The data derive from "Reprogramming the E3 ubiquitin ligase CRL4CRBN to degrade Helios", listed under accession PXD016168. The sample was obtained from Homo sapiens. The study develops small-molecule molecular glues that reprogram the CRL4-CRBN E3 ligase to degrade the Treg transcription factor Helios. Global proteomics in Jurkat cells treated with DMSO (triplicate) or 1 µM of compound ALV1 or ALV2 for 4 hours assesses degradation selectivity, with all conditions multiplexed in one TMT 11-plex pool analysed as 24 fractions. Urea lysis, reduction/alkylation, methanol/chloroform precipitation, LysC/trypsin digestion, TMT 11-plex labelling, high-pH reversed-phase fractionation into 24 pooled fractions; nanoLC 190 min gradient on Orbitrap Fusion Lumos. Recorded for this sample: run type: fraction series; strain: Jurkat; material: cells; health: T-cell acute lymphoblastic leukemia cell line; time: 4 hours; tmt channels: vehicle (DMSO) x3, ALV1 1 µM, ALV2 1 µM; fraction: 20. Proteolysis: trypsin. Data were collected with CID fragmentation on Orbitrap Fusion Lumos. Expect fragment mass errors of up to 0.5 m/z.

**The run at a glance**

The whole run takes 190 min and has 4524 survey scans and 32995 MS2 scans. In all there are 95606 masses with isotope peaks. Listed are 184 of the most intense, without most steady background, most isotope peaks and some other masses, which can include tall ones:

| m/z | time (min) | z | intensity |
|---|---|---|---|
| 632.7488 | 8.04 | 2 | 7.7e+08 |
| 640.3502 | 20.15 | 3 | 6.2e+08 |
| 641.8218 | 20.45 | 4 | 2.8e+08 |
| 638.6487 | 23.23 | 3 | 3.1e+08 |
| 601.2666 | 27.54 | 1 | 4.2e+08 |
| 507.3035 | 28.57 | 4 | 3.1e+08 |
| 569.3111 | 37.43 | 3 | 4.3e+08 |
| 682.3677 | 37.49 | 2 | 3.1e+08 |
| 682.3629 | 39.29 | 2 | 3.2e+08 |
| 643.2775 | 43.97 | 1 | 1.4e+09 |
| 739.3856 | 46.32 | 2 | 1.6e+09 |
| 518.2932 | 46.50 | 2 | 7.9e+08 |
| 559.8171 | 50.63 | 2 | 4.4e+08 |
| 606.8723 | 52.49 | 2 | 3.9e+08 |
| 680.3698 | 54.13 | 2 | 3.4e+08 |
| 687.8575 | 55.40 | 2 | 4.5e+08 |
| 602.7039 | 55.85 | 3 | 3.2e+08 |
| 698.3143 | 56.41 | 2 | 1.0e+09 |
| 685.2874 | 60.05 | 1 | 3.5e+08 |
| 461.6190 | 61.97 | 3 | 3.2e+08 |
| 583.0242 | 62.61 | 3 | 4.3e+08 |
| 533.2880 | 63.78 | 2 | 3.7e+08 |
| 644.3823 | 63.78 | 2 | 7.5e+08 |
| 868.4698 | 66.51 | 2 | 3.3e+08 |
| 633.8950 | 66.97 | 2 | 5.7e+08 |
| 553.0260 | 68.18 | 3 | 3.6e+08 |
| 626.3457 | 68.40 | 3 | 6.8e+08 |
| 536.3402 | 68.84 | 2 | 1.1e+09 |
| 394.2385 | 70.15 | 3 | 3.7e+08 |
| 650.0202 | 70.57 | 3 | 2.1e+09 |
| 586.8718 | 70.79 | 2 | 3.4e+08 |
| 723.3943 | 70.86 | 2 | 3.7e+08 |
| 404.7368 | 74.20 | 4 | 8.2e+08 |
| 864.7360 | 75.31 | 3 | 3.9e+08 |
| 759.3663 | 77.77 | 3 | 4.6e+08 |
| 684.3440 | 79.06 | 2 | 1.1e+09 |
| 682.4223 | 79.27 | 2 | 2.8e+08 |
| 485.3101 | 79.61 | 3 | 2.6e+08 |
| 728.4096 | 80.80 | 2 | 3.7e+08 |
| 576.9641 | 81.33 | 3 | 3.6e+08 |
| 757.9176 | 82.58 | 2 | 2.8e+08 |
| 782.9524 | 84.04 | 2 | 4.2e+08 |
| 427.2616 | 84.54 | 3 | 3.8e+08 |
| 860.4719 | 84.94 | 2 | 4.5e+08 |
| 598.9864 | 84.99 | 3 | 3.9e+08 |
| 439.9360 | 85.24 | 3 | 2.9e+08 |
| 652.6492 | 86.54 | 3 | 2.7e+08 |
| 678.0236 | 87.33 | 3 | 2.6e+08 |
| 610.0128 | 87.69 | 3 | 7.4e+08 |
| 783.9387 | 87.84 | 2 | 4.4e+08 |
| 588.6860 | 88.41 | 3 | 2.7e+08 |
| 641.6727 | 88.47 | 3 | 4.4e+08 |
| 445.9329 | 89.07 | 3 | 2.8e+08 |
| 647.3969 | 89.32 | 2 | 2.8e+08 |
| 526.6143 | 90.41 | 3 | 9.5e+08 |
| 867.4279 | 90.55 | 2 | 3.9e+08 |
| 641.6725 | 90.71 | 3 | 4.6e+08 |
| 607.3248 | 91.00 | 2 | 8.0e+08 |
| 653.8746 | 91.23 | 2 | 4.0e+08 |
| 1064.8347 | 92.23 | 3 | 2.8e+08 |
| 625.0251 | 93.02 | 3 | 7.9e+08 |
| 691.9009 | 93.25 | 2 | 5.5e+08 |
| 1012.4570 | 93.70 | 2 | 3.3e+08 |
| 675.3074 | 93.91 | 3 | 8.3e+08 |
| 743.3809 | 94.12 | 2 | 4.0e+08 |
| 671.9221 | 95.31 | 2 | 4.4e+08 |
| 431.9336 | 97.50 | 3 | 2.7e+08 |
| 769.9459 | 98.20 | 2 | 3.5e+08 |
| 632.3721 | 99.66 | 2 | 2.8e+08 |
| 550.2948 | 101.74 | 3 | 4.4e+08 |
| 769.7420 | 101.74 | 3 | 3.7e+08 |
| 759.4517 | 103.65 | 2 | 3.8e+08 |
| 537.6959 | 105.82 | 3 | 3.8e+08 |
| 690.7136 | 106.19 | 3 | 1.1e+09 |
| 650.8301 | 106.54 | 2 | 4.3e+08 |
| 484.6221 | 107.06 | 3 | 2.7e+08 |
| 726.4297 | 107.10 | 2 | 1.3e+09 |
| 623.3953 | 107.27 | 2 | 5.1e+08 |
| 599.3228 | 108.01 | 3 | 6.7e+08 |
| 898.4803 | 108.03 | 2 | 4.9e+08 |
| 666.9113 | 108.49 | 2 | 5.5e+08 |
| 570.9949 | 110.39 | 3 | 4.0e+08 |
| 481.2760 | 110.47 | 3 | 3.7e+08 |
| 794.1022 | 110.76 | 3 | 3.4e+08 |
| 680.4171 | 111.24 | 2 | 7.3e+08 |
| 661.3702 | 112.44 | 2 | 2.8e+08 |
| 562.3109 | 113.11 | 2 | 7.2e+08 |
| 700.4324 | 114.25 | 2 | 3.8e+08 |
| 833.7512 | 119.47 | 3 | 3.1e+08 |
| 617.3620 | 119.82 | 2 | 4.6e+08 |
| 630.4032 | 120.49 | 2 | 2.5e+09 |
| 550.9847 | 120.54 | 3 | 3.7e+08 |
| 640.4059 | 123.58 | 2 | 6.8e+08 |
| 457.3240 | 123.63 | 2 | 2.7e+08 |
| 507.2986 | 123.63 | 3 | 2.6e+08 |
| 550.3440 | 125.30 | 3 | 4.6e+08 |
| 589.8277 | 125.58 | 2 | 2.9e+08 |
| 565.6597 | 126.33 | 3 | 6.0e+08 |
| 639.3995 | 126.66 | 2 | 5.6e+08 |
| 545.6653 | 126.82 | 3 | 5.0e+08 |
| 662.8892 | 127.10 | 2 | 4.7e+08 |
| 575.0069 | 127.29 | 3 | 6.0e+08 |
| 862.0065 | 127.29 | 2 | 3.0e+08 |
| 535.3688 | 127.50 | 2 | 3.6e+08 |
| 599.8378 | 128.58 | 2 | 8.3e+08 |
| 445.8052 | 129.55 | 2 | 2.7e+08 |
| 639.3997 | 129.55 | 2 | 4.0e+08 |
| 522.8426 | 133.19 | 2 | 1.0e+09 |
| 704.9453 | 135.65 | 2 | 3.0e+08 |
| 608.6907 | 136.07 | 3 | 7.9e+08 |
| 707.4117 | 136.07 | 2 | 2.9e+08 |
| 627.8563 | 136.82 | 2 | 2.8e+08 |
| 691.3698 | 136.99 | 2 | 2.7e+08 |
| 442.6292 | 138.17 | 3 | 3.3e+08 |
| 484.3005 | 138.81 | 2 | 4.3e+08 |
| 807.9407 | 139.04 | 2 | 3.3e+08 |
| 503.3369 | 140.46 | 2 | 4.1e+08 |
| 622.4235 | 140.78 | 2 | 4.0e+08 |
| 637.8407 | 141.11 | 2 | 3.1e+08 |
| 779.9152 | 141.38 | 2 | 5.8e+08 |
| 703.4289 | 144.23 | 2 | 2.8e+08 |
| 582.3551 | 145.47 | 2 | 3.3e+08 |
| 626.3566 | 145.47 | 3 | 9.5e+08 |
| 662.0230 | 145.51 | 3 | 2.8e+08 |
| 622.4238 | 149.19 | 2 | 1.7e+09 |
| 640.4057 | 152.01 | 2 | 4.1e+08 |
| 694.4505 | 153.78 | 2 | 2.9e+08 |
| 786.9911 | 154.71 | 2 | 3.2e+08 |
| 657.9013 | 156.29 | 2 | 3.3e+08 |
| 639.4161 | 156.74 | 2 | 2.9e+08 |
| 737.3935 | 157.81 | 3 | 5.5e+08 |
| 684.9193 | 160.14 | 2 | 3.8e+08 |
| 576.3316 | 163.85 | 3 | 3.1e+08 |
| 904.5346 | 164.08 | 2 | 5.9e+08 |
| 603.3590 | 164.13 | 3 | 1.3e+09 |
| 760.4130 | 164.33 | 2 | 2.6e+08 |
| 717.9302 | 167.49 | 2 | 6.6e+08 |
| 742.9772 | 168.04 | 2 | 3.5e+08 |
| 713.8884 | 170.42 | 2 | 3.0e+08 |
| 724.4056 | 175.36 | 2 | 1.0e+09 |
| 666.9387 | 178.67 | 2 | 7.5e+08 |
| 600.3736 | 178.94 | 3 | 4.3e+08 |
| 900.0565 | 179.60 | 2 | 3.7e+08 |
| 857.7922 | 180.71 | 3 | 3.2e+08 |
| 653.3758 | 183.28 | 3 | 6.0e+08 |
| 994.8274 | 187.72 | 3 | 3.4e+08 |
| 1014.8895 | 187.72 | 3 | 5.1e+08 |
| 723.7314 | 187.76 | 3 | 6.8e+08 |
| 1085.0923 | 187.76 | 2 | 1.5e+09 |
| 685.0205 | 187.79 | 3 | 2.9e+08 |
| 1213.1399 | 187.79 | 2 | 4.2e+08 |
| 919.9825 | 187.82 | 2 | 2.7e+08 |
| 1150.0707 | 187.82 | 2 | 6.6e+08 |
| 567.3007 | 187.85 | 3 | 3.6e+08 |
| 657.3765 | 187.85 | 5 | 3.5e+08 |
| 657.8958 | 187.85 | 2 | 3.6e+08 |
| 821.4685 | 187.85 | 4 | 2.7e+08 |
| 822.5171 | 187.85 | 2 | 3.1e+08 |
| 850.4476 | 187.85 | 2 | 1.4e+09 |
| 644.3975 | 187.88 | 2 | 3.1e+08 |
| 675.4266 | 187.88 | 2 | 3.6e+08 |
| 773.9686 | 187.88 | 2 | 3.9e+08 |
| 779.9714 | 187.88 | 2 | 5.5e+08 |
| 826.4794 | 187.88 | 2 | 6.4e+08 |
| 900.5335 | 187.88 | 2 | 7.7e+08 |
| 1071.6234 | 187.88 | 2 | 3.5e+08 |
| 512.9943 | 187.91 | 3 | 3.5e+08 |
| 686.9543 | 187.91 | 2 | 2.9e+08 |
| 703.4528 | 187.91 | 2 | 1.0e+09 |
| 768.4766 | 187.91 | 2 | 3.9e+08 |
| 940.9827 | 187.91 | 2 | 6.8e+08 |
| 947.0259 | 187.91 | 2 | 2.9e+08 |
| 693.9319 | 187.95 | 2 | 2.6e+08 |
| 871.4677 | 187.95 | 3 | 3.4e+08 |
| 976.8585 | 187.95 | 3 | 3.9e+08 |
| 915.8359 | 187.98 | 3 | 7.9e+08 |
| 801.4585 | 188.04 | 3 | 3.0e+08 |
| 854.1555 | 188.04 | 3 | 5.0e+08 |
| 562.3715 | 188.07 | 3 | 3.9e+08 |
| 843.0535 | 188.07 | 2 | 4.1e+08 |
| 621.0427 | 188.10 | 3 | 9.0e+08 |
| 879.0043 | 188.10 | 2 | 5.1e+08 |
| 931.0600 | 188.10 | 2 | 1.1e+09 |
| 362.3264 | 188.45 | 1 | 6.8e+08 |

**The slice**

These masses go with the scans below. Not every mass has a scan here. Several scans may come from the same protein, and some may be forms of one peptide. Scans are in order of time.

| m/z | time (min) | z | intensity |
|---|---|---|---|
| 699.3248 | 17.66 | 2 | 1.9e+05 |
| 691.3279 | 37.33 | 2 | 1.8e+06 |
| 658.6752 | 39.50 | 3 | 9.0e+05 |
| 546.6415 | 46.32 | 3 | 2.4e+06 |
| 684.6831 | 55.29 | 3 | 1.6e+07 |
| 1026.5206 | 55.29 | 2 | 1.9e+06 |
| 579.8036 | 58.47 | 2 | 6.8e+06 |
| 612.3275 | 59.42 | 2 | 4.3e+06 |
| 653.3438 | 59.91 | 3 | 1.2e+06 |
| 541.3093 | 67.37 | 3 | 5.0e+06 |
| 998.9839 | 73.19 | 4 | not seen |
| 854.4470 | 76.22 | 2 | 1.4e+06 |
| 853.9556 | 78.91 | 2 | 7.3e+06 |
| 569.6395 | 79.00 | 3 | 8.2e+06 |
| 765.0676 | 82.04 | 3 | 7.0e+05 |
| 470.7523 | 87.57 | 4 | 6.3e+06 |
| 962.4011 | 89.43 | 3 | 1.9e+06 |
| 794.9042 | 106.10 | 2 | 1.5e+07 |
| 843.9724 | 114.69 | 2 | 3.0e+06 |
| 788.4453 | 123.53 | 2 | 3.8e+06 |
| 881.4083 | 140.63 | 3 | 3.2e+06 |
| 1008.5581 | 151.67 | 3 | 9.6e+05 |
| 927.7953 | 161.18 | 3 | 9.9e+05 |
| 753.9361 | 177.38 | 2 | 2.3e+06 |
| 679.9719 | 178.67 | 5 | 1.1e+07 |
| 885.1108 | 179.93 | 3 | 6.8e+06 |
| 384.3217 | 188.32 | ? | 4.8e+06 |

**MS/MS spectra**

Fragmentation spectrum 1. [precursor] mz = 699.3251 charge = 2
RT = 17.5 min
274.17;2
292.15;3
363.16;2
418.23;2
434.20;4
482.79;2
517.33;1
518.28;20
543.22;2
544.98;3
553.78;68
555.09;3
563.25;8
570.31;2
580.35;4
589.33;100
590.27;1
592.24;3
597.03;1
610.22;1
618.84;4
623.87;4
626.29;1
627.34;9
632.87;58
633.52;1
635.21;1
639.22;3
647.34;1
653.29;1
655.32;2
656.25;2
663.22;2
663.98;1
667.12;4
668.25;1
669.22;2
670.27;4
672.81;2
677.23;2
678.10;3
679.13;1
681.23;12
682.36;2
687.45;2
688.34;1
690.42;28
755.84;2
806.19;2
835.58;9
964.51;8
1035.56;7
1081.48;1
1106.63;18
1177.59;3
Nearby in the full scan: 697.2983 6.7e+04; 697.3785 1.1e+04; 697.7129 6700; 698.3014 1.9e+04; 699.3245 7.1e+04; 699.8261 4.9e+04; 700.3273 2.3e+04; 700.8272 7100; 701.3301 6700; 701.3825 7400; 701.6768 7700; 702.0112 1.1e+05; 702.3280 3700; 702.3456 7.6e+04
Peptide call: [TMT6plex]-SQM[Oxidation]SGVEAAASD
Estimated probability: 99%
Close rivals: none
Annotation: y3 at 292.15, y4 at 363.16, y5 at 434.20, y6 at 563.25, b3 at 592.24, parent-H2O²⁺ at 690.42, b6 at 835.58, b7 at 964.51, b8 at 1035.56, b9 at 1106.63, b10 at 1177.59

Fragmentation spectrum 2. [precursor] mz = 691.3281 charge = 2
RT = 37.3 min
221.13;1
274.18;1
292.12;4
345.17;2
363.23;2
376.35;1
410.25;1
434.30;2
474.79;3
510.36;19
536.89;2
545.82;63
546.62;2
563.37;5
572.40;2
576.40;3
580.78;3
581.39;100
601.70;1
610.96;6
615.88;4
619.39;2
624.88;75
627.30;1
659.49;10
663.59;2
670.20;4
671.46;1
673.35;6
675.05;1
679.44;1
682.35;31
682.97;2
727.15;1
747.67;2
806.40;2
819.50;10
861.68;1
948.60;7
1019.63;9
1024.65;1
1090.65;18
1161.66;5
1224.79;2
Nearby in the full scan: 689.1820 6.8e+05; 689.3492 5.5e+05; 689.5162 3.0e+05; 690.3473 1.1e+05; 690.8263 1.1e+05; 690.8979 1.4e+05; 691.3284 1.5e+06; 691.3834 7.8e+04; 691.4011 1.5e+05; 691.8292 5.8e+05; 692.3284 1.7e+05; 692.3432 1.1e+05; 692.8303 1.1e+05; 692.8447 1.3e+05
Against scan 1, the neutral mass is about 15.99 Da lighter. Shared peaks include scan 1's y3, y4, y5 and y6. Moved by the same mass: scan 1's b3 to 576.40, b6 to 819.50, b7 to 948.60, b8 to 1019.63, b9 to 1090.65.
Peptide call: [TMT6plex]-SQMSGVEAAASD
Estimated probability: 99%
Close rivals: none
Annotation: y2 at 221.13, y3 at 292.12, y4 at 363.23, y5 at 434.30, y6 at 563.37, b3 at 576.40, b4 at 663.59, parent-H2O²⁺ at 682.35, b6 at 819.50, b7 at 948.60, b8 at 1019.63, b9 at 1090.65, b10 at 1161.66

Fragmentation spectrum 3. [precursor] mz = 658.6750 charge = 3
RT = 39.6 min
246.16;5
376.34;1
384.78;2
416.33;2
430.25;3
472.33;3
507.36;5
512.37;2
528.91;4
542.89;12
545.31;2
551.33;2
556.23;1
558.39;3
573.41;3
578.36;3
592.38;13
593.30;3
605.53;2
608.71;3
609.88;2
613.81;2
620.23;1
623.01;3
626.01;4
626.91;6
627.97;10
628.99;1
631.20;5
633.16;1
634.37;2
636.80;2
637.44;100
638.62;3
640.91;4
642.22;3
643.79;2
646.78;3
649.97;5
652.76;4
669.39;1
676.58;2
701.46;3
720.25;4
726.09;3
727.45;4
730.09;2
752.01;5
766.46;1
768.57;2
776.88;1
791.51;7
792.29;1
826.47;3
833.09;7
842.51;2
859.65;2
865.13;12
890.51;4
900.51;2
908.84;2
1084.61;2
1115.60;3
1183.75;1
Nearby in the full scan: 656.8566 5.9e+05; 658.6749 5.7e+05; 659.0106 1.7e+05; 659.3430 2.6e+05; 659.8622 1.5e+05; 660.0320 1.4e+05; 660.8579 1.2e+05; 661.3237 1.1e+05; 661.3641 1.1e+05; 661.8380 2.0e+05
Peptide call: [TMT6plex]-RLEAC[Carbamidomethyl]PGAVAM[Oxidation]TPEAR
Estimated probability: 99%
Close rivals: none
Annotation: y2 at 246.16, b5²⁺ at 430.25, y4 at 472.33, b7²⁺ at 507.36, b8²⁺ at 542.89, y11²⁺ at 558.39, y5 at 573.41, b9²⁺ at 592.38, b10²⁺ at 627.97, b11²⁺ at 701.46, y6 at 720.25, b12²⁺ at 752.01, b5 at 859.65, b14²⁺ at 865.13, y8 at 890.51, b8 at 1084.61, y11 at 1115.60

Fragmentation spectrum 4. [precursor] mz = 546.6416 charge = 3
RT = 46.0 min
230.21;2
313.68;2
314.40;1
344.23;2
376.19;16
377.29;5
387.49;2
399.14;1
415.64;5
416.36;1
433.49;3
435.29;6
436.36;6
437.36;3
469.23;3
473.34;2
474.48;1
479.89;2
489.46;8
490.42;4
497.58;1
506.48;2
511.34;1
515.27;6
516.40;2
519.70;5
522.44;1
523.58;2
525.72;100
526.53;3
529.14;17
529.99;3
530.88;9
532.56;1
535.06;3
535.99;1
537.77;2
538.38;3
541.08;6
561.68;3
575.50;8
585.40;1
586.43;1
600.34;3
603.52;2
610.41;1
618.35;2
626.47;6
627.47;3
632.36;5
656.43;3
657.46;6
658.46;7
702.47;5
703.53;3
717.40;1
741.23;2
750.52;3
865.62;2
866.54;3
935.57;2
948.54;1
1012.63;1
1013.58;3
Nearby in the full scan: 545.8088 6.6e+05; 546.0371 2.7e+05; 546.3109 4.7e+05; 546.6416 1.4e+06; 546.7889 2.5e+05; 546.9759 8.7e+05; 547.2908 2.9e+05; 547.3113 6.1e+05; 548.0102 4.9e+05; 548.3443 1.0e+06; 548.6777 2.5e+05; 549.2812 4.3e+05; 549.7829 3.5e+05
Peptide call: [TMT6plex]-TGQSVYM[Oxidation]HLK[TMT6plex]
Estimated probability: 99%
Close rivals: none
Annotation: y1 at 376.19, y1 13C at 377.29, b6²⁺ at 433.49, y2 at 489.46, y3 at 626.47, b5 at 702.47, b5 13C at 703.53, b6 at 865.62

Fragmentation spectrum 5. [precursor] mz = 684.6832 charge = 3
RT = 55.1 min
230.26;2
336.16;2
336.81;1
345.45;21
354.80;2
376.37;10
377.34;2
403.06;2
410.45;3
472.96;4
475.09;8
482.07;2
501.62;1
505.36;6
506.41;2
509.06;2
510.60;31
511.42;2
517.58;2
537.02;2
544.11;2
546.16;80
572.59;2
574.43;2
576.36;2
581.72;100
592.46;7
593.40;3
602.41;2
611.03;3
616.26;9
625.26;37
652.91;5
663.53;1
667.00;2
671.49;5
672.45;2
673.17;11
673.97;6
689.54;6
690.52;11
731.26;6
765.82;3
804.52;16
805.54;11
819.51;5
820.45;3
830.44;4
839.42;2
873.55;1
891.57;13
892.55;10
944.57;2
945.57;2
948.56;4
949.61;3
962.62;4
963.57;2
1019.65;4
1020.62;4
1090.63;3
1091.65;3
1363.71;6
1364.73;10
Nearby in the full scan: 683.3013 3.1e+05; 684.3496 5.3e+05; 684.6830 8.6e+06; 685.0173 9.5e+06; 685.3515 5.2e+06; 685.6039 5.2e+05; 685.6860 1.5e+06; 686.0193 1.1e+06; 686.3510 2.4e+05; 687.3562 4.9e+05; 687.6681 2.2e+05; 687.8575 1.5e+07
Against scan 2, the neutral mass is about 670.39 Da heavier. Recurring here: that scan's b3, b6, b7, b8 and b9. Moved by the same mass: scan 2's y2 to 891.57 (y6 here), y3 to 962.62 (y7 here).
Peptide call: [TMT6plex]-SQMSGVEAAASDPSEK[TMT6plex]
Estimated probability: 99%
Close rivals: none
Annotation: y4²⁺ at 345.45, y1 at 376.37, y1 13C at 377.34, b7²⁺ at 475.09, y7²⁺ at 482.07, y2 at 505.36, y2 13C at 506.41, b8²⁺ at 510.60, y8²⁺ at 517.58, b9²⁺ at 546.16, b3 at 576.36, b10²⁺ at 581.72, y3 at 592.46, y3 13C at 593.40, b11-H2O²⁺ or b11-NH3²⁺ at 616.26, b11²⁺ at 625.26, y4-H2O at 671.49, y4 at 689.54, y5 at 804.52, b6 at 819.51, b6 13C at 820.45, y6 at 891.57, y6 13C at 892.55, y7-H2O at 944.57, b7 at 948.56, b7 13C at 949.61, y7 at 962.62, y7 13C at 963.57, b8 at 1019.65, b9 at 1090.63, b12 at 1363.71

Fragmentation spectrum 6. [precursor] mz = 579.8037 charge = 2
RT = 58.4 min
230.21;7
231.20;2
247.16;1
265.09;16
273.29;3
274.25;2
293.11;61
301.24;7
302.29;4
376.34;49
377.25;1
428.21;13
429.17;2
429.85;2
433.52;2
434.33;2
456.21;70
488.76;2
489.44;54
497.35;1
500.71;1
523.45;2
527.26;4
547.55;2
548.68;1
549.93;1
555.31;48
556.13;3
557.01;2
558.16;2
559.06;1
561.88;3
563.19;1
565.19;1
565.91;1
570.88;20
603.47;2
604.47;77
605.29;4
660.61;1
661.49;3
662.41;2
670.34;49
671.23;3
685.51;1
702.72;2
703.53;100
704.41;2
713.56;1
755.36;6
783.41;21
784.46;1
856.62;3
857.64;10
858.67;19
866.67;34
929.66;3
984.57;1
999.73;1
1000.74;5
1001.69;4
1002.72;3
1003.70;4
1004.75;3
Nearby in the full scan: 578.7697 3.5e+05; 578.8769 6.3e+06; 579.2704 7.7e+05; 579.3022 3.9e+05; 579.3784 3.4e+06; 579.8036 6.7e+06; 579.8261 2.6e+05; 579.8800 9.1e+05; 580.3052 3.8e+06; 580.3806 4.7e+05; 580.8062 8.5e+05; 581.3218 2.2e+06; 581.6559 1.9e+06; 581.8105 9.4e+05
Peptide call: none found

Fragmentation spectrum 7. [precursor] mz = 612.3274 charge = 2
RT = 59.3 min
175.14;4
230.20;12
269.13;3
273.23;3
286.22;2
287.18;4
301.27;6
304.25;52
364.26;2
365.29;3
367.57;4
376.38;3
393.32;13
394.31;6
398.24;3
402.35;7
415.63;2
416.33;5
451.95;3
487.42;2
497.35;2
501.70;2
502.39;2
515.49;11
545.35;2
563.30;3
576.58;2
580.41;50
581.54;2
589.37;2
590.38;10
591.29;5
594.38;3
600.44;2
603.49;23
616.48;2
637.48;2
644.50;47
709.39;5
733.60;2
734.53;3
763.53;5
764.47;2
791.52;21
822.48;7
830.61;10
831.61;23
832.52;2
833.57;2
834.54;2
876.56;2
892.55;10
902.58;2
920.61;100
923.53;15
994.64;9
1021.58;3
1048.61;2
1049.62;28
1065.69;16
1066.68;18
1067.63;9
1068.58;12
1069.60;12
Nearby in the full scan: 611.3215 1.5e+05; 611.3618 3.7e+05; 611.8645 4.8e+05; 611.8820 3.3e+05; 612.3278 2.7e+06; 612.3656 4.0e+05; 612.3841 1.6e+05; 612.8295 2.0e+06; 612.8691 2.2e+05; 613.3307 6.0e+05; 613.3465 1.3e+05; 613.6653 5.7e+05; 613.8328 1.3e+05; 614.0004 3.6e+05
Peptide call: [TMT6plex]-ATLEFEER
Estimated probability: 99%
Close rivals: none
Annotation: y1 at 175.14, a1 at 273.23, y2-H2O at 286.22, y2-NH3 at 287.18, b1 at 301.27, y2 at 304.25, b2 at 402.35, y3-NH3 at 416.33, a3 at 487.42, b3 at 515.49, y4-NH3 at 563.30, y4 at 580.41, y4 13C at 581.54, parent-H2O²⁺ at 603.49, b4 at 644.50, y5 at 709.39, a5 at 763.53, b5 at 791.52, y6 at 822.48, a6 at 892.55, b6-H2O at 902.58, b6 at 920.61, y7 at 923.53, a7 at 1021.58, b7 at 1049.62

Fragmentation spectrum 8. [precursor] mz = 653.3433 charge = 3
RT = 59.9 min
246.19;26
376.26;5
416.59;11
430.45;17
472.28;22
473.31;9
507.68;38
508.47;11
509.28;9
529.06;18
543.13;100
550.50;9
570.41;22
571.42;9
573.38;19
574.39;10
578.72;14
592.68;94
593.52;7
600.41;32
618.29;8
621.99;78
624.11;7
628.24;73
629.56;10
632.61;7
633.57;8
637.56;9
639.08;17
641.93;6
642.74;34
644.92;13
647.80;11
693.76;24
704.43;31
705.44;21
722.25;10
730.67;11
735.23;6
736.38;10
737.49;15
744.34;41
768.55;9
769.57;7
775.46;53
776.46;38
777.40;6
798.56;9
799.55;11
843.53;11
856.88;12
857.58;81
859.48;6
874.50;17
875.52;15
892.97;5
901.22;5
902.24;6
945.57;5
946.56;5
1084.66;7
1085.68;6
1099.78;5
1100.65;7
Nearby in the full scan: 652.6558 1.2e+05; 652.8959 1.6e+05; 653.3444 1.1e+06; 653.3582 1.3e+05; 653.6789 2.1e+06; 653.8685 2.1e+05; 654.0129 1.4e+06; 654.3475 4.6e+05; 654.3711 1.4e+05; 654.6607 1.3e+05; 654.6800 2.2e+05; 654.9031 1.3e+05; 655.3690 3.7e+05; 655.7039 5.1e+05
Compared with scan 3, the neutral mass is about 16.00 Da lighter. Recurring here: scan 3's b7²⁺, b8, b8²⁺, b9²⁺, b10²⁺, y2, y4 and y5. Shifted by that mass, divided by the ion's charge: scan 3's b11²⁺ to 693.76, b12²⁺ to 744.34, b14²⁺ to 856.88, y6 to 704.43, y8 to 874.50.
Peptide call: [TMT6plex]-RLEAC[Carbamidomethyl]PGAVAMTPEAR
Estimated probability: 99%
Close rivals: none
Annotation: y2 at 246.19, b5²⁺ at 430.45, y4 at 472.28, b7²⁺ at 507.68, b8²⁺ at 543.13, y11²⁺ at 550.50, y5 at 573.38, b9²⁺ at 592.68, a3 at 600.41, b10²⁺ at 628.24, b11²⁺ at 693.76, y6 at 704.43, y14²⁺ at 730.67, b12²⁺ at 744.34, y7 at 775.46, b14²⁺ at 856.88, b5 at 859.48, y8 at 874.50, y9 at 945.57, b8 at 1084.66

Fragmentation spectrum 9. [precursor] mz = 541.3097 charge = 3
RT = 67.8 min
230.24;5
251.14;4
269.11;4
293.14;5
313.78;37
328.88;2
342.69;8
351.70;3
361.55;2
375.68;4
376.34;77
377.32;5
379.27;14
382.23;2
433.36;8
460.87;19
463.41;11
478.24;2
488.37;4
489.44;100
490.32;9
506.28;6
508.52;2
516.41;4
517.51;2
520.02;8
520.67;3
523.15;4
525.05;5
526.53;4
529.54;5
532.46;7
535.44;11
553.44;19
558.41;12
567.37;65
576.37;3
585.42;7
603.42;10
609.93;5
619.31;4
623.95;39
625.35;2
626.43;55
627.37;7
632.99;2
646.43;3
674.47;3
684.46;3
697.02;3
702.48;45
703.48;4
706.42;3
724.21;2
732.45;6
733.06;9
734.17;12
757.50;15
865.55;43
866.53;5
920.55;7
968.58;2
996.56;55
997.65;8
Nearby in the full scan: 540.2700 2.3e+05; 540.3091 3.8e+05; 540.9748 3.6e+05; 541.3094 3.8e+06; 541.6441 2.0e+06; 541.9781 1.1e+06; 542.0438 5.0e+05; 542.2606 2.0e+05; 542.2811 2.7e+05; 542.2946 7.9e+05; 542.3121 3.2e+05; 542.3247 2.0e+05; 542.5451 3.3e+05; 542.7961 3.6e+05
Against scan 4, the neutral mass is about 16.00 Da lighter. Shared peaks include that scan's b5, b6, b6²⁺, y1, y2 and y3.
Peptide call: [TMT6plex]-TGQSVYMHLK[TMT6plex]
Estimated probability: 99%
Close rivals: none
Annotation: y3²⁺ at 313.78, y1 at 376.34, y1 13C at 377.32, y4²⁺ at 379.27, b6²⁺ at 433.36, y5²⁺ at 460.87, a3 at 488.37, y2 at 489.44, y2 13C at 490.32, b3 at 516.41, parent-H2O³⁺ at 535.44, b8-H2O²⁺ at 558.41, b8²⁺ at 567.37, b4-H2O at 585.42, b4 at 603.42, b9²⁺ at 623.95, y3 at 626.43, y3 13C at 627.37, y9²⁺ at 646.43, b5-H2O at 684.46, b5 at 702.48, b5 13C at 703.48, y4 at 757.50, b6 at 865.55, b6 13C at 866.53, y5 at 920.55, b7 at 996.56, b7 13C at 997.65

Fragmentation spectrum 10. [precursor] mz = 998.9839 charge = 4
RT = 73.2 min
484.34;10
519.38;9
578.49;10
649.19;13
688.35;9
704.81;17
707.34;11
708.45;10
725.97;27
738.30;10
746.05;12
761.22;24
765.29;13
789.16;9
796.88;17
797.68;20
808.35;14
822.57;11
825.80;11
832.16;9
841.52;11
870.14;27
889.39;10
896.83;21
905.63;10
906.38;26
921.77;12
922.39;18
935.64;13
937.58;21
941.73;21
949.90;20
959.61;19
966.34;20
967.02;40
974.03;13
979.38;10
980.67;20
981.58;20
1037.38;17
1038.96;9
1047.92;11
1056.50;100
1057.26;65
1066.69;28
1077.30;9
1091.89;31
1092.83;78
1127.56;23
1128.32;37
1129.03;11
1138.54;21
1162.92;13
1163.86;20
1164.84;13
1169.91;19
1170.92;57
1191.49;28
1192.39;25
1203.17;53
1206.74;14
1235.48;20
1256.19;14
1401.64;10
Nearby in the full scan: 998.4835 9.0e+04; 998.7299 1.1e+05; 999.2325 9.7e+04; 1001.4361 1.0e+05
Peptide call: unidentified

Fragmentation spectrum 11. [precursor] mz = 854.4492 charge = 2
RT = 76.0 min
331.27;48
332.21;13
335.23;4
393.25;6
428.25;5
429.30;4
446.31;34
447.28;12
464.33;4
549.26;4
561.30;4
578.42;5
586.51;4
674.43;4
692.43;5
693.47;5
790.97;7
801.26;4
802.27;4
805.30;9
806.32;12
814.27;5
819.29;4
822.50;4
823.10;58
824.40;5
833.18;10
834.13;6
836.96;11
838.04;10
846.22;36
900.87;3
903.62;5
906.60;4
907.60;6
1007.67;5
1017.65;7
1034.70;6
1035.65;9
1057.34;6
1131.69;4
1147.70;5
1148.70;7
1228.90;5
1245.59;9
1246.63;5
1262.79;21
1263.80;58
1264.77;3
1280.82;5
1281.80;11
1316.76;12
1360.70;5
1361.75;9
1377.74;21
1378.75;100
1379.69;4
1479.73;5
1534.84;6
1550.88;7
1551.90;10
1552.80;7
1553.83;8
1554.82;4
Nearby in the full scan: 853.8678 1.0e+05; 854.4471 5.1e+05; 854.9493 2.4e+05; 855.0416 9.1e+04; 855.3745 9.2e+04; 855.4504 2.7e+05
Peptide call: [TMT6plex]-YANNLTQLDN[Deamidated]GVR
Estimated probability: 99%
Close rivals: none
Annotation: y3 at 331.27, b1 at 393.25, y4-H2O at 428.25, y4 at 446.31, y4 13C at 447.28, b2 at 464.33, b3 at 578.42, b4 at 692.43, b5 at 805.30, y8 at 903.62, b6 at 906.60, b7-NH3 at 1017.65, b7 at 1034.70, b8 at 1147.70, b9-NH3 at 1245.59, b9-NH3 13C at 1246.63, b9 at 1262.79, b10-NH3 at 1360.70, b10 at 1377.74

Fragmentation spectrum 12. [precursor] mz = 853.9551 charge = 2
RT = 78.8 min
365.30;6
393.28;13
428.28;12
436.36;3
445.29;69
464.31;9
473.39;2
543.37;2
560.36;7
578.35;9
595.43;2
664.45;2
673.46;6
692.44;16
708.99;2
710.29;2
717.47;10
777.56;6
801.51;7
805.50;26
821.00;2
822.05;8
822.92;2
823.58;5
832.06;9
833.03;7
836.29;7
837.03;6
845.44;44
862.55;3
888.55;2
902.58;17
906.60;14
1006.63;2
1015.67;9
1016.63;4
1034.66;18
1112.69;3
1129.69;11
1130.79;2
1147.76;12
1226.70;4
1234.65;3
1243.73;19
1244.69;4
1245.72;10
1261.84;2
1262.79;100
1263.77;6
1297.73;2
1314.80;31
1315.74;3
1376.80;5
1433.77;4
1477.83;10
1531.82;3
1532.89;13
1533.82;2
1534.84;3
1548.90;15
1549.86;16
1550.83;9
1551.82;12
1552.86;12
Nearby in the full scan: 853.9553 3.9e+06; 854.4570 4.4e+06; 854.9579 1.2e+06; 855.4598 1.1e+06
Compared with scan 11, the neutral mass is about 0.99 Da lighter. The peaks in common include scan 11's b2, b3, b4, b5, b6, b7, b8 and b9.
Peptide call: [TMT6plex]-YANNLTQLDNGVR
Estimated probability: 99%
Close rivals: none
Annotation: a1 at 365.30, b1 at 393.28, y4-NH3 at 428.28, a2 at 436.36, y4 at 445.29, b2 at 464.31, y5-NH3 at 543.37, b3 at 578.35, a4 at 664.45, y6 at 673.46, b4 at 692.44, a5 at 777.56, y7 at 801.51, b5 at 805.50, parent-H2O²⁺ at 845.44, b6-H2O at 888.55, y8 at 902.58, b6 at 906.60, a7 at 1006.63, y9 at 1015.67, b7 at 1034.66, y10-NH3 at 1112.69, y10 at 1129.69, b8 at 1147.76, y11-NH3 at 1226.70, y11 at 1243.73, b9-NH3 at 1245.72, b9 at 1262.79, b9 13C at 1263.77, y12-NH3 at 1297.73, y12 at 1314.80, y12 13C at 1315.74, b10 at 1376.80, b11 at 1433.77, b12 at 1532.89, b12 13C at 1533.82

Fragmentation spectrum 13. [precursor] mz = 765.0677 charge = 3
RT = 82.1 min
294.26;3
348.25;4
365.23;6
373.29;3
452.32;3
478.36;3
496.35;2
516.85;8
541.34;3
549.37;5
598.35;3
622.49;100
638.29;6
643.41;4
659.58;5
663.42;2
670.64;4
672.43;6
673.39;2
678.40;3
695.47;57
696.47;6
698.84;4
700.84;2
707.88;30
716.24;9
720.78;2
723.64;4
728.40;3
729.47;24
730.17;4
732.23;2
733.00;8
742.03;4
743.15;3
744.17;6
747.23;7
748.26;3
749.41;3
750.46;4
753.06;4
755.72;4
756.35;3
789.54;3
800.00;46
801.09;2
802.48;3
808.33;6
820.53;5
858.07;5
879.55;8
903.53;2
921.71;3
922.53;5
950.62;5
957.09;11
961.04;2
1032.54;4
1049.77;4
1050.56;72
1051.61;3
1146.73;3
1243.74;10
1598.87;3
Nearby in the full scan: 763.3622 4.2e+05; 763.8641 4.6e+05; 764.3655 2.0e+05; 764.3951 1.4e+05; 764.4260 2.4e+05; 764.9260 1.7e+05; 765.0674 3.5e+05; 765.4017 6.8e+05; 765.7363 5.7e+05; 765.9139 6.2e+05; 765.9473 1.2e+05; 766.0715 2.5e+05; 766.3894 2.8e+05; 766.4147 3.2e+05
Peptide call: [TMT6plex]-GSSETETEPPVALAPGPAPTR
Estimated probability: 99%
Close rivals: none
Annotation: y7²⁺ at 348.25, y3 at 373.29, y5 at 541.34, y6 at 598.35, y13²⁺ at 622.49, b11²⁺ at 672.43, y7 at 695.47, y7 13C at 696.47, b12²⁺ at 707.88, b14²⁺ at 800.00, b6 at 820.53, y9 at 879.55, b7-H2O at 903.53, y10 at 950.62, b8-H2O at 1032.54, y11 at 1049.77, b8 at 1050.56, b8 13C at 1051.61, y12 at 1146.73, y13 at 1243.74, b14 at 1598.87

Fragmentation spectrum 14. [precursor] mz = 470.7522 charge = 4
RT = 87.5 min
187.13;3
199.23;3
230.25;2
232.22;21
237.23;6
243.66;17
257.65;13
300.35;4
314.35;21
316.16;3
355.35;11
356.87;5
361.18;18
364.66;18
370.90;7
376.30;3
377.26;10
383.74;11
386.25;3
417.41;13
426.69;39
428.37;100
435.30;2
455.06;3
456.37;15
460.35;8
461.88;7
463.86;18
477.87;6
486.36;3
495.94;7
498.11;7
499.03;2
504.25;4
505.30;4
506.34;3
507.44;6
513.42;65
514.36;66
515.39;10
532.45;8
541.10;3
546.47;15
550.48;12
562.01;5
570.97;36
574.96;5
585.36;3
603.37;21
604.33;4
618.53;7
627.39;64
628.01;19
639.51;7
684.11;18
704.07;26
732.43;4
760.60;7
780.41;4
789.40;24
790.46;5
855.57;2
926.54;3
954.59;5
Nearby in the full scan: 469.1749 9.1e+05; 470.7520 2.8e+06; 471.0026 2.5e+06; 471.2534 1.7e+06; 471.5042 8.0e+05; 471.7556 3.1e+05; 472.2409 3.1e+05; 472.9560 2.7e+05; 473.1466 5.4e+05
Peptide call: [TMT6plex]-FHLLDVHGEEIEGR
Estimated probability: 99%
Close rivals: none
Annotation: y2 at 232.22, b2²⁺ at 257.65, b3²⁺ at 314.35, y3 at 361.18, b7³⁺ at 364.66, b1 at 377.26, b8³⁺ at 383.74, b9³⁺ at 426.69, b5²⁺ at 428.37, y12³⁺ or y4-H2O at 456.37, y8²⁺ at 463.86, b6²⁺ at 477.87, a2 at 486.36, y9²⁺ at 513.42, b2 at 514.36, b2 13C at 515.39, b7²⁺ at 546.47, b12³⁺ at 550.48, y10²⁺ at 570.97, b8²⁺ at 574.96, y5-H2O at 585.36, y5 at 603.37, y5 13C at 604.33, b3 or y11²⁺ at 627.39, b9²⁺ at 639.51, y12²⁺ at 684.11, b10²⁺ at 704.07, y6 at 732.43, b11²⁺ at 760.60, y7 at 789.40, y7 13C at 790.46, b5 at 855.57, y8 at 926.54, b6 at 954.59

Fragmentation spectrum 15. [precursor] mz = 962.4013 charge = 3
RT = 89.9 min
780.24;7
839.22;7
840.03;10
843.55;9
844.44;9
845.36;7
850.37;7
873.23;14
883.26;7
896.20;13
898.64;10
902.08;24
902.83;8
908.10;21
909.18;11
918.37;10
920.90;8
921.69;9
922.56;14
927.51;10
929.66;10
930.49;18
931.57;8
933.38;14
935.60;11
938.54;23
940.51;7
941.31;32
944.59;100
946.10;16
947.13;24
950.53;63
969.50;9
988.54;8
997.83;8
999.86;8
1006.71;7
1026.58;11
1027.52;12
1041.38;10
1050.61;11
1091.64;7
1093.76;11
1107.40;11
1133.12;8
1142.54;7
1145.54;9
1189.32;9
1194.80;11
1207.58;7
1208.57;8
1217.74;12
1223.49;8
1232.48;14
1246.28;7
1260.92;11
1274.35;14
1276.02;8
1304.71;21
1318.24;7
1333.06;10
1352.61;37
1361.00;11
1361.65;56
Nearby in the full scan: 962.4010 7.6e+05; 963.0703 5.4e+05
Peptide call: no confident match

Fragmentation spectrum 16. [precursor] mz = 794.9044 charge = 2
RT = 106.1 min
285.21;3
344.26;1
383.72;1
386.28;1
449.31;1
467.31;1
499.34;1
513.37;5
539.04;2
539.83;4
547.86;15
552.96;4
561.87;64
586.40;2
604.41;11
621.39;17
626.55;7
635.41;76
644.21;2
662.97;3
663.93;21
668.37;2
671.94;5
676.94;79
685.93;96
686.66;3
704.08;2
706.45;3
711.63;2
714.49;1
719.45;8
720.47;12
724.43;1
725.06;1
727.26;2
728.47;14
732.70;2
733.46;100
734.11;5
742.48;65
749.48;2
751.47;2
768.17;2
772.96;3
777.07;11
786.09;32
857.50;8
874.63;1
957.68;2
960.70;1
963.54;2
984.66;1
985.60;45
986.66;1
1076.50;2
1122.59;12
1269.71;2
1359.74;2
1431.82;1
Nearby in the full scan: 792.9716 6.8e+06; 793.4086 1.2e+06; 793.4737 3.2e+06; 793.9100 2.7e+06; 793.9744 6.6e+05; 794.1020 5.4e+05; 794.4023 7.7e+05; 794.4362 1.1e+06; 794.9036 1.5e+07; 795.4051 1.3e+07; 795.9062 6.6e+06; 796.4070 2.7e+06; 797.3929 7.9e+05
Peptide call: [TMT6plex]-PGELC[Carbamidomethyl]AQHFTLS
Estimated probability: 99%
Close rivals: none
Annotation: y4 at 467.31, b3 at 513.37, b8²⁺ at 561.87, y5-H2O at 586.40, y5 at 604.41, b4 at 626.55, b9²⁺ at 635.41, b10-H2O²⁺ at 676.94, b10²⁺ at 685.93, b11-H2O²⁺ at 733.46, b11²⁺ at 742.48, parent-H2O²⁺ at 786.09, b6 at 857.50, a7 at 957.68, y8 at 963.54, b7 at 985.60, b7 13C at 986.66, y9 at 1076.50, b8 at 1122.59, b9 at 1269.71

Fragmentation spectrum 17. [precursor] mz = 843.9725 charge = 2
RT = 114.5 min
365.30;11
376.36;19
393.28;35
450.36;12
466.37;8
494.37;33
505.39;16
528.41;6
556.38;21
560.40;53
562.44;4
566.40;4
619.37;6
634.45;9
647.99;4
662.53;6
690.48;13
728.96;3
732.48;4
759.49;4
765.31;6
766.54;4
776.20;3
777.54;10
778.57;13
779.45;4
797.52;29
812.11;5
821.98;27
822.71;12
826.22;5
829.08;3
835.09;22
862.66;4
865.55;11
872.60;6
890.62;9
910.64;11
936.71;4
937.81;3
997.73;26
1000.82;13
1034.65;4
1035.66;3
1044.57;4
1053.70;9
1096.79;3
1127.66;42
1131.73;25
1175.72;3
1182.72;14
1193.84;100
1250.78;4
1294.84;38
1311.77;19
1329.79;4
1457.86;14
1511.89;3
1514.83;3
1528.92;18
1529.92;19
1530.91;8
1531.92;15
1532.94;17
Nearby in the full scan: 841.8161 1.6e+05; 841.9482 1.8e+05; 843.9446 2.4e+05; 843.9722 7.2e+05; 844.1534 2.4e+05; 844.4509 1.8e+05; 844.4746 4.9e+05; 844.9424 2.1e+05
Peptide call: [TMT6plex]-YTPVSIYEEK[TMT6plex]
Estimated probability: 99%
Close rivals: none
Annotation: a1 at 365.30, y1 at 376.36, b1 at 393.28, a2 at 466.37, b2 at 494.37, y2 at 505.39, y3 at 634.45, y9²⁺ at 647.99, a4 at 662.53, b4 at 690.48, b5-H2O at 759.49, b5 at 777.54, y4 at 797.52, parent-H2O²⁺ at 835.09, a6 at 862.66, b6-H2O at 872.60, b6 at 890.62, y5 at 910.64, y6 at 997.73, b7 at 1053.70, y7 at 1096.79, y8-H2O at 1175.72, b8 at 1182.72, y8 at 1193.84, y9 at 1294.84, b9 at 1311.77

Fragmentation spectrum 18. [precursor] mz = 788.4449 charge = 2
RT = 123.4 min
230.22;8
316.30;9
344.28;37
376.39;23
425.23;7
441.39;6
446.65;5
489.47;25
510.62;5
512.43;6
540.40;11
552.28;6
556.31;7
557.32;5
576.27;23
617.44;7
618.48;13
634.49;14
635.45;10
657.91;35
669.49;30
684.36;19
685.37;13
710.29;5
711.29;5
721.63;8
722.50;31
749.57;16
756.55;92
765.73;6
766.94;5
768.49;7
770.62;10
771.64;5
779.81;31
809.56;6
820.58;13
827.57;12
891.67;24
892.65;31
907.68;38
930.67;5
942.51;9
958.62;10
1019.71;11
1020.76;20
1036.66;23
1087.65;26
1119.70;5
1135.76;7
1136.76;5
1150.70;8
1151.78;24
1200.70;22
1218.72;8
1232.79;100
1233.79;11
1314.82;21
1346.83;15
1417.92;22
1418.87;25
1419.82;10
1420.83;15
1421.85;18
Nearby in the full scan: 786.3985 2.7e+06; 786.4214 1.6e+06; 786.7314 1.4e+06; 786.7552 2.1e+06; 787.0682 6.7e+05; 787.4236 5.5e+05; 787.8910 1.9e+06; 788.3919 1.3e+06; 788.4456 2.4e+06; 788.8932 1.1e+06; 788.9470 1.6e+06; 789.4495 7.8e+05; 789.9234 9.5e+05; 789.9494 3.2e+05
Peptide call: [TMT6plex]-NPVESAMELK[TMT6plex]
Estimated probability: 99%
Close rivals: none
Annotation: a1 at 316.30, b1 at 344.28, y1 at 376.39, b2 at 441.39, y2 at 489.47, a3 at 512.43, b3 at 540.40, y3 at 618.48, b4 at 669.49, y4 at 749.57, b5 at 756.55, parent-H2O²⁺ at 779.81, b6-H2O at 809.56, y5 at 820.58, b6 at 827.57, y6 at 907.68, a7 at 930.67, b7 at 958.62, y7-NH3 at 1019.71, y7 at 1036.66, b8 at 1087.65, y8 at 1135.76, y8 13C at 1136.76, b9 at 1200.70, y9 at 1232.79, y9 13C at 1233.79

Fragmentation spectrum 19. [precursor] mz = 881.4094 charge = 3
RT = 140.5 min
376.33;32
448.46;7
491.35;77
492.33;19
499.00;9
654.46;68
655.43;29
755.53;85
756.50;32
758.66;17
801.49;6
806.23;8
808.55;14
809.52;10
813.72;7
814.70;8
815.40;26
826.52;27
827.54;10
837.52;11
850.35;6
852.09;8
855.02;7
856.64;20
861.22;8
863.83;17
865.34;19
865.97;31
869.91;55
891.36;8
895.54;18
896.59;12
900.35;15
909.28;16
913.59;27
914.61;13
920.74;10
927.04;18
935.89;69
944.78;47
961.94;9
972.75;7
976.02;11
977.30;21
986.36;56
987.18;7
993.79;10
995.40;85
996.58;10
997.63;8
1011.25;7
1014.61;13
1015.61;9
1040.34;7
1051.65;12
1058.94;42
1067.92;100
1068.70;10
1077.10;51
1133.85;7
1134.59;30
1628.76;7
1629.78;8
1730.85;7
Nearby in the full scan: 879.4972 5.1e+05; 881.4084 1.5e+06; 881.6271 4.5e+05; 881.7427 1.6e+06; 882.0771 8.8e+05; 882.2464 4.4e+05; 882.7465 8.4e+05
Peptide call: DAEAHPWLSDYDDLTSATYDK[TMT6plex]
Estimated probability: 99%
Close rivals: none
Annotation: y1 at 376.33, y2 at 491.35, y2 13C at 492.33, y3 at 654.46, y3 13C at 655.43, y4 at 755.53, y4 13C at 756.50, b13²⁺ at 758.66, y5-H2O at 808.55, y5 at 826.52, y5 13C at 827.54, b15-H2O²⁺ at 856.64, b15²⁺ at 865.34, y6-H2O at 895.54, y6-H2O 13C at 896.59, b16²⁺ at 909.28, y6 at 913.59, y6 13C at 914.61, b17²⁺ at 944.78, b18²⁺ at 995.40, y7 at 1014.61, y7 13C at 1015.61, b20²⁺ at 1133.85, b14 at 1628.76, b14 13C at 1629.78

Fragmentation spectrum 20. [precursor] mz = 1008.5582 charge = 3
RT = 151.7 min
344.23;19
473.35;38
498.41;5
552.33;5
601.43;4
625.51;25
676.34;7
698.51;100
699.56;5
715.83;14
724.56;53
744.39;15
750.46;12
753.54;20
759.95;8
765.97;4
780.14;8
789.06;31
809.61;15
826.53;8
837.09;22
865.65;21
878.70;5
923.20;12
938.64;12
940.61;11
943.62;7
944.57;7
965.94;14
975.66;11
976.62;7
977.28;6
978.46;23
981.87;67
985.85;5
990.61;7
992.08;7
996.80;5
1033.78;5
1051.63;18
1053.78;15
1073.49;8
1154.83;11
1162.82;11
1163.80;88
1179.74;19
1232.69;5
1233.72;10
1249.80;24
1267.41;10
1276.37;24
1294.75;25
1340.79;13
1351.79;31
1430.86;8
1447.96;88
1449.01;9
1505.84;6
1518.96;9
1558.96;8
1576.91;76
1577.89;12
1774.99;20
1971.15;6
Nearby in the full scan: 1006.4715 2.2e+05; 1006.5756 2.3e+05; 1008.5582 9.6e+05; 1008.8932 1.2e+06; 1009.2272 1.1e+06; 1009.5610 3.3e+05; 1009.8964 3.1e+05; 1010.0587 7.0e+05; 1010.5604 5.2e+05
Peptide call: [TMT6plex]-NPGPTLELQDGPGAPTPVLNQPGAPK[TMT6plex]
Estimated probability: 99%
Close rivals: none
Annotation: b1 at 344.23, y2 at 473.35, b3 at 498.41, y4 at 601.43, y10²⁺ at 625.51, y5 at 698.51, y5 13C at 699.56, y12²⁺ at 724.56, b13-H2O²⁺ at 744.39, b13²⁺ at 753.54, y13²⁺ at 759.95, b6 at 809.61, y6 at 826.53, y15²⁺ at 837.09, y16²⁺ at 865.65, y17²⁺ at 923.20, b7 at 938.64, y7 at 940.61, b18-H2O²⁺ at 977.28, b8 at 1051.63, y8 at 1053.78, b21-H2O²⁺ at 1154.83, b21²⁺ at 1163.80, b9 at 1179.74, y10 at 1249.80, b24-H2O²⁺ at 1267.41, b24²⁺ at 1276.37, b10 at 1294.75, y25²⁺ at 1340.79, b11 at 1351.79, b12-H2O or y12-NH3 at 1430.86, y12 at 1447.96, y12 13C at 1449.01, b13 at 1505.84, y13 at 1518.96, b14 at 1576.91, b14 13C at 1577.89, b16 at 1774.99, b18 at 1971.15

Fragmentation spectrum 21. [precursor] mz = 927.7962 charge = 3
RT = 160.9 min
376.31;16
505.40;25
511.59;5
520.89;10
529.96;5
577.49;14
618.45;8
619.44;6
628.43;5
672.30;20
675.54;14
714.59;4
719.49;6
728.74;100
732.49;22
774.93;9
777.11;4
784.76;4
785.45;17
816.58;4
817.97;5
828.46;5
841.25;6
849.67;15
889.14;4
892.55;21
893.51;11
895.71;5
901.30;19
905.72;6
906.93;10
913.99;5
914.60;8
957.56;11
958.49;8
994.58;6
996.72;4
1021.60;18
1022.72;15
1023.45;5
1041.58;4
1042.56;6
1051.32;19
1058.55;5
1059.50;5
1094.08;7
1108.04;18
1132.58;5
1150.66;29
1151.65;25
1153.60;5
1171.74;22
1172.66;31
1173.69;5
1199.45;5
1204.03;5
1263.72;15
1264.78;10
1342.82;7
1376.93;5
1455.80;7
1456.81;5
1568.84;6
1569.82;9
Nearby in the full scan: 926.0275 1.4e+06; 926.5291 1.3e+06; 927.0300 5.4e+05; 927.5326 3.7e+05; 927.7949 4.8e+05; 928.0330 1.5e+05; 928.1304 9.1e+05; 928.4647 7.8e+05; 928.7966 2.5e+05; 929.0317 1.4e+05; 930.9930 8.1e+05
Peptide call: unassigned

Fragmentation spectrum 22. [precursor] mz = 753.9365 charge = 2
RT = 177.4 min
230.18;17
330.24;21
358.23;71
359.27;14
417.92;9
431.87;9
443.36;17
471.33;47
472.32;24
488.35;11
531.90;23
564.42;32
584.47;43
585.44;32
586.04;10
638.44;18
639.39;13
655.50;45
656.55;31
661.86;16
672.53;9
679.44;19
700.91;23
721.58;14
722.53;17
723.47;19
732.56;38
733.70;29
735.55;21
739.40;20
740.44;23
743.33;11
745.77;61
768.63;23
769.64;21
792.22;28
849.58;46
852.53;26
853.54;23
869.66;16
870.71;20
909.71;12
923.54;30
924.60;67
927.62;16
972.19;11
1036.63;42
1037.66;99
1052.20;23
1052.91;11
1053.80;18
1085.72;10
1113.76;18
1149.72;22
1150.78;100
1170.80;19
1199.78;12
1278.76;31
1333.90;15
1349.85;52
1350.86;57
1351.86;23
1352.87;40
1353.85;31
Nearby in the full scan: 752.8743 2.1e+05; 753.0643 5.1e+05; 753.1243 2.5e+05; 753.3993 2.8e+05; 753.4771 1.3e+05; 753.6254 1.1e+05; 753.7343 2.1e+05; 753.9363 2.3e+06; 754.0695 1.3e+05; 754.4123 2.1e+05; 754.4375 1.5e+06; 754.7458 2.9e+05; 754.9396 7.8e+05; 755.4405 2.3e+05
Peptide call: [TMT6plex]-QILALTGWGYR
Estimated probability: 99%
Close rivals: none
Annotation: a1 at 330.24, b1 at 358.23, b1 13C at 359.27, a2 at 443.36, b2 at 471.33, b3 at 584.47, b4-NH3 or y5 at 638.44, b4 at 655.50, y6 at 739.40, b5 at 768.63, y7 at 852.53, b6 at 869.66, b7-NH3 at 909.71, y8 at 923.54, y9 at 1036.63, y10 at 1149.72

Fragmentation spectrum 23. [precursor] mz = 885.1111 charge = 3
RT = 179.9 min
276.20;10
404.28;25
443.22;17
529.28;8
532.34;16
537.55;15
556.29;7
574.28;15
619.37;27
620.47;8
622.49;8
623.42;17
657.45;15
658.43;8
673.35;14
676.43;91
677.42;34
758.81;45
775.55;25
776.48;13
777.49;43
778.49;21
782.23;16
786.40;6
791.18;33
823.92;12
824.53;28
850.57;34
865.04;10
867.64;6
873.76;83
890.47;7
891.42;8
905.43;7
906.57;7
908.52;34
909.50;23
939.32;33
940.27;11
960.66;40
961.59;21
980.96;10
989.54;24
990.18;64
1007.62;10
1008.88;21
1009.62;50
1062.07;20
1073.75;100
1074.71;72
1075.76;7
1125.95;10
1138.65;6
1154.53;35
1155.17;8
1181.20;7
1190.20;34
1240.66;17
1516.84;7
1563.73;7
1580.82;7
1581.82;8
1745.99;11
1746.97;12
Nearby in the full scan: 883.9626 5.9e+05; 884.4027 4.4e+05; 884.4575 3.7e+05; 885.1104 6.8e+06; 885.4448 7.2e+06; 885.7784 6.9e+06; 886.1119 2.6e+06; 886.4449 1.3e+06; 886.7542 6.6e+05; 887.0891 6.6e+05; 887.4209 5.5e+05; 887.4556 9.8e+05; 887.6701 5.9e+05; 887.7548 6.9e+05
Peptide call: [TMT6plex]-GELFVGQLPSEEMVMTGSQGATR
Estimated probability: 99%
Close rivals: none
Annotation: y2 at 276.20, y4 at 404.28, b3 at 529.28, y5 at 532.34, b8²⁺ at 537.55, y6 at 619.37, y6 13C at 620.47, y7 or b4 at 676.43, b12²⁺ at 758.81, b5 at 775.55, b5 13C at 776.48, y8 at 777.49, y8 13C at 778.49, y15²⁺ at 791.18, b13²⁺ at 823.92, b14²⁺ at 873.76, y9-H2O at 890.47, y9-NH3 at 891.42, y9 at 908.52, y9 13C at 909.50, b15²⁺ at 939.32, b7 at 960.66, b7 13C at 961.59, y10 at 1007.62, b8 at 1073.75, b8 13C at 1074.71, b19²⁺ at 1125.95, y11 at 1138.65, b20²⁺ at 1154.53, y15-NH3 at 1563.73, y15 at 1580.82, y15 13C at 1581.82, b14 at 1745.99, b14 13C at 1746.97

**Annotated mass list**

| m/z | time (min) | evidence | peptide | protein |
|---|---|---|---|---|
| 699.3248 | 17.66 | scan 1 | [TMT6plex]-SQM[Oxidation]SGVEAAASD | FKBP15 |
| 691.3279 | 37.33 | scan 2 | [TMT6plex]-SQMSGVEAAASD | FKBP15 |
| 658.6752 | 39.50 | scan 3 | [TMT6plex]-RLEAC[Carbamidomethyl]PGAVAM[Oxidation]TPEAR | KAT14 |
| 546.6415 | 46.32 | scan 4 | [TMT6plex]-TGQSVYM[Oxidation]HLK[TMT6plex] | USP13 |
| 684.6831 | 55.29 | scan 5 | [TMT6plex]-SQMSGVEAAASDPSEK[TMT6plex] | FKBP15 |
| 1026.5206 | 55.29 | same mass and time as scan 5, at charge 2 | [TMT6plex]-SQMSGVEAAASDPSEK[TMT6plex] | FKBP15 |
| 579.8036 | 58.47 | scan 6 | no label | - |
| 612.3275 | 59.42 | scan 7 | [TMT6plex]-ATLEFEER | SSH2 |
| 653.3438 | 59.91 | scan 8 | [TMT6plex]-RLEAC[Carbamidomethyl]PGAVAMTPEAR | KAT14 |
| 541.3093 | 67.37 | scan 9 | [TMT6plex]-TGQSVYMHLK[TMT6plex] | USP13 |
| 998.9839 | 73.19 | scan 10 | no label | - |
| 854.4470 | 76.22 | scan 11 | [TMT6plex]-YANNLTQLDN[Deamidated]GVR | USP13 |
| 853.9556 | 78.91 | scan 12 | [TMT6plex]-YANNLTQLDNGVR | USP13 |
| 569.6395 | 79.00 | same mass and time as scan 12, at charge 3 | [TMT6plex]-YANNLTQLDNGVR | USP13 |
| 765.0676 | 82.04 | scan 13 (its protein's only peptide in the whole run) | [TMT6plex]-GSSETETEPPVALAPGPAPTR | ESRRA (rests on one peptide) |
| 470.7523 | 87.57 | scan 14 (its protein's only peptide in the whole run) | [TMT6plex]-FHLLDVHGEEIEGR | ZNF438 (rests on one peptide) |
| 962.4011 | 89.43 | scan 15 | no label | - |
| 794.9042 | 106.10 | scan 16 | [TMT6plex]-PGELC[Carbamidomethyl]AQHFTLS | NOC4L |
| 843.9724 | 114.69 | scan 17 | [TMT6plex]-YTPVSIYEEK[TMT6plex] | KAT14 |
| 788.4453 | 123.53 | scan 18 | [TMT6plex]-NPVESAMELK[TMT6plex] | KAT14 |
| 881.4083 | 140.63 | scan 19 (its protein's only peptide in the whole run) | DAEAHPWLSDYDDLTSATYDK[TMT6plex] | PEX5 (rests on one peptide) |
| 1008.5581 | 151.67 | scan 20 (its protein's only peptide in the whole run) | [TMT6plex]-NPGPTLELQDGPGAPTPVLNQPGAPK[TMT6plex] | USP30 (rests on one peptide) |
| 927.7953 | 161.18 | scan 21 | no label | - |
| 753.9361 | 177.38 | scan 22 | [TMT6plex]-QILALTGWGYR | SPG21 |
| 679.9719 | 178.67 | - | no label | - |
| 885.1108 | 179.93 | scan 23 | [TMT6plex]-GELFVGQLPSEEMVMTGSQGATR | NOC4L |
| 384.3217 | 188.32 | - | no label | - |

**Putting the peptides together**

- Scans 1, 2 and 5: 2 peptides of FK506-binding protein 15 (FKBP15, Q5T1M5). These scans cover residues 871-886 of its 1219 residues.
- Scans 3, 8, 17 and 18: 3 peptides of Cysteine-rich protein 2-binding protein (KAT14, Q9H8E8). These scans cover residues 250-259, 460-469 and 474-489 of its 782 residues.
- Scans 4, 9, 11 and 12: 2 peptides of Ubiquitin carboxyl-terminal hydrolase 13 (USP13, Q92995). These scans cover residues 84-93 and 191-203 of its 863 residues.
- Scans 16 and 23: 2 peptides of Nucleolar complex protein 4 homolog (NOC4L, Q9BVI4). These scans cover residues 64-86 and 505-516 of its 516 residues.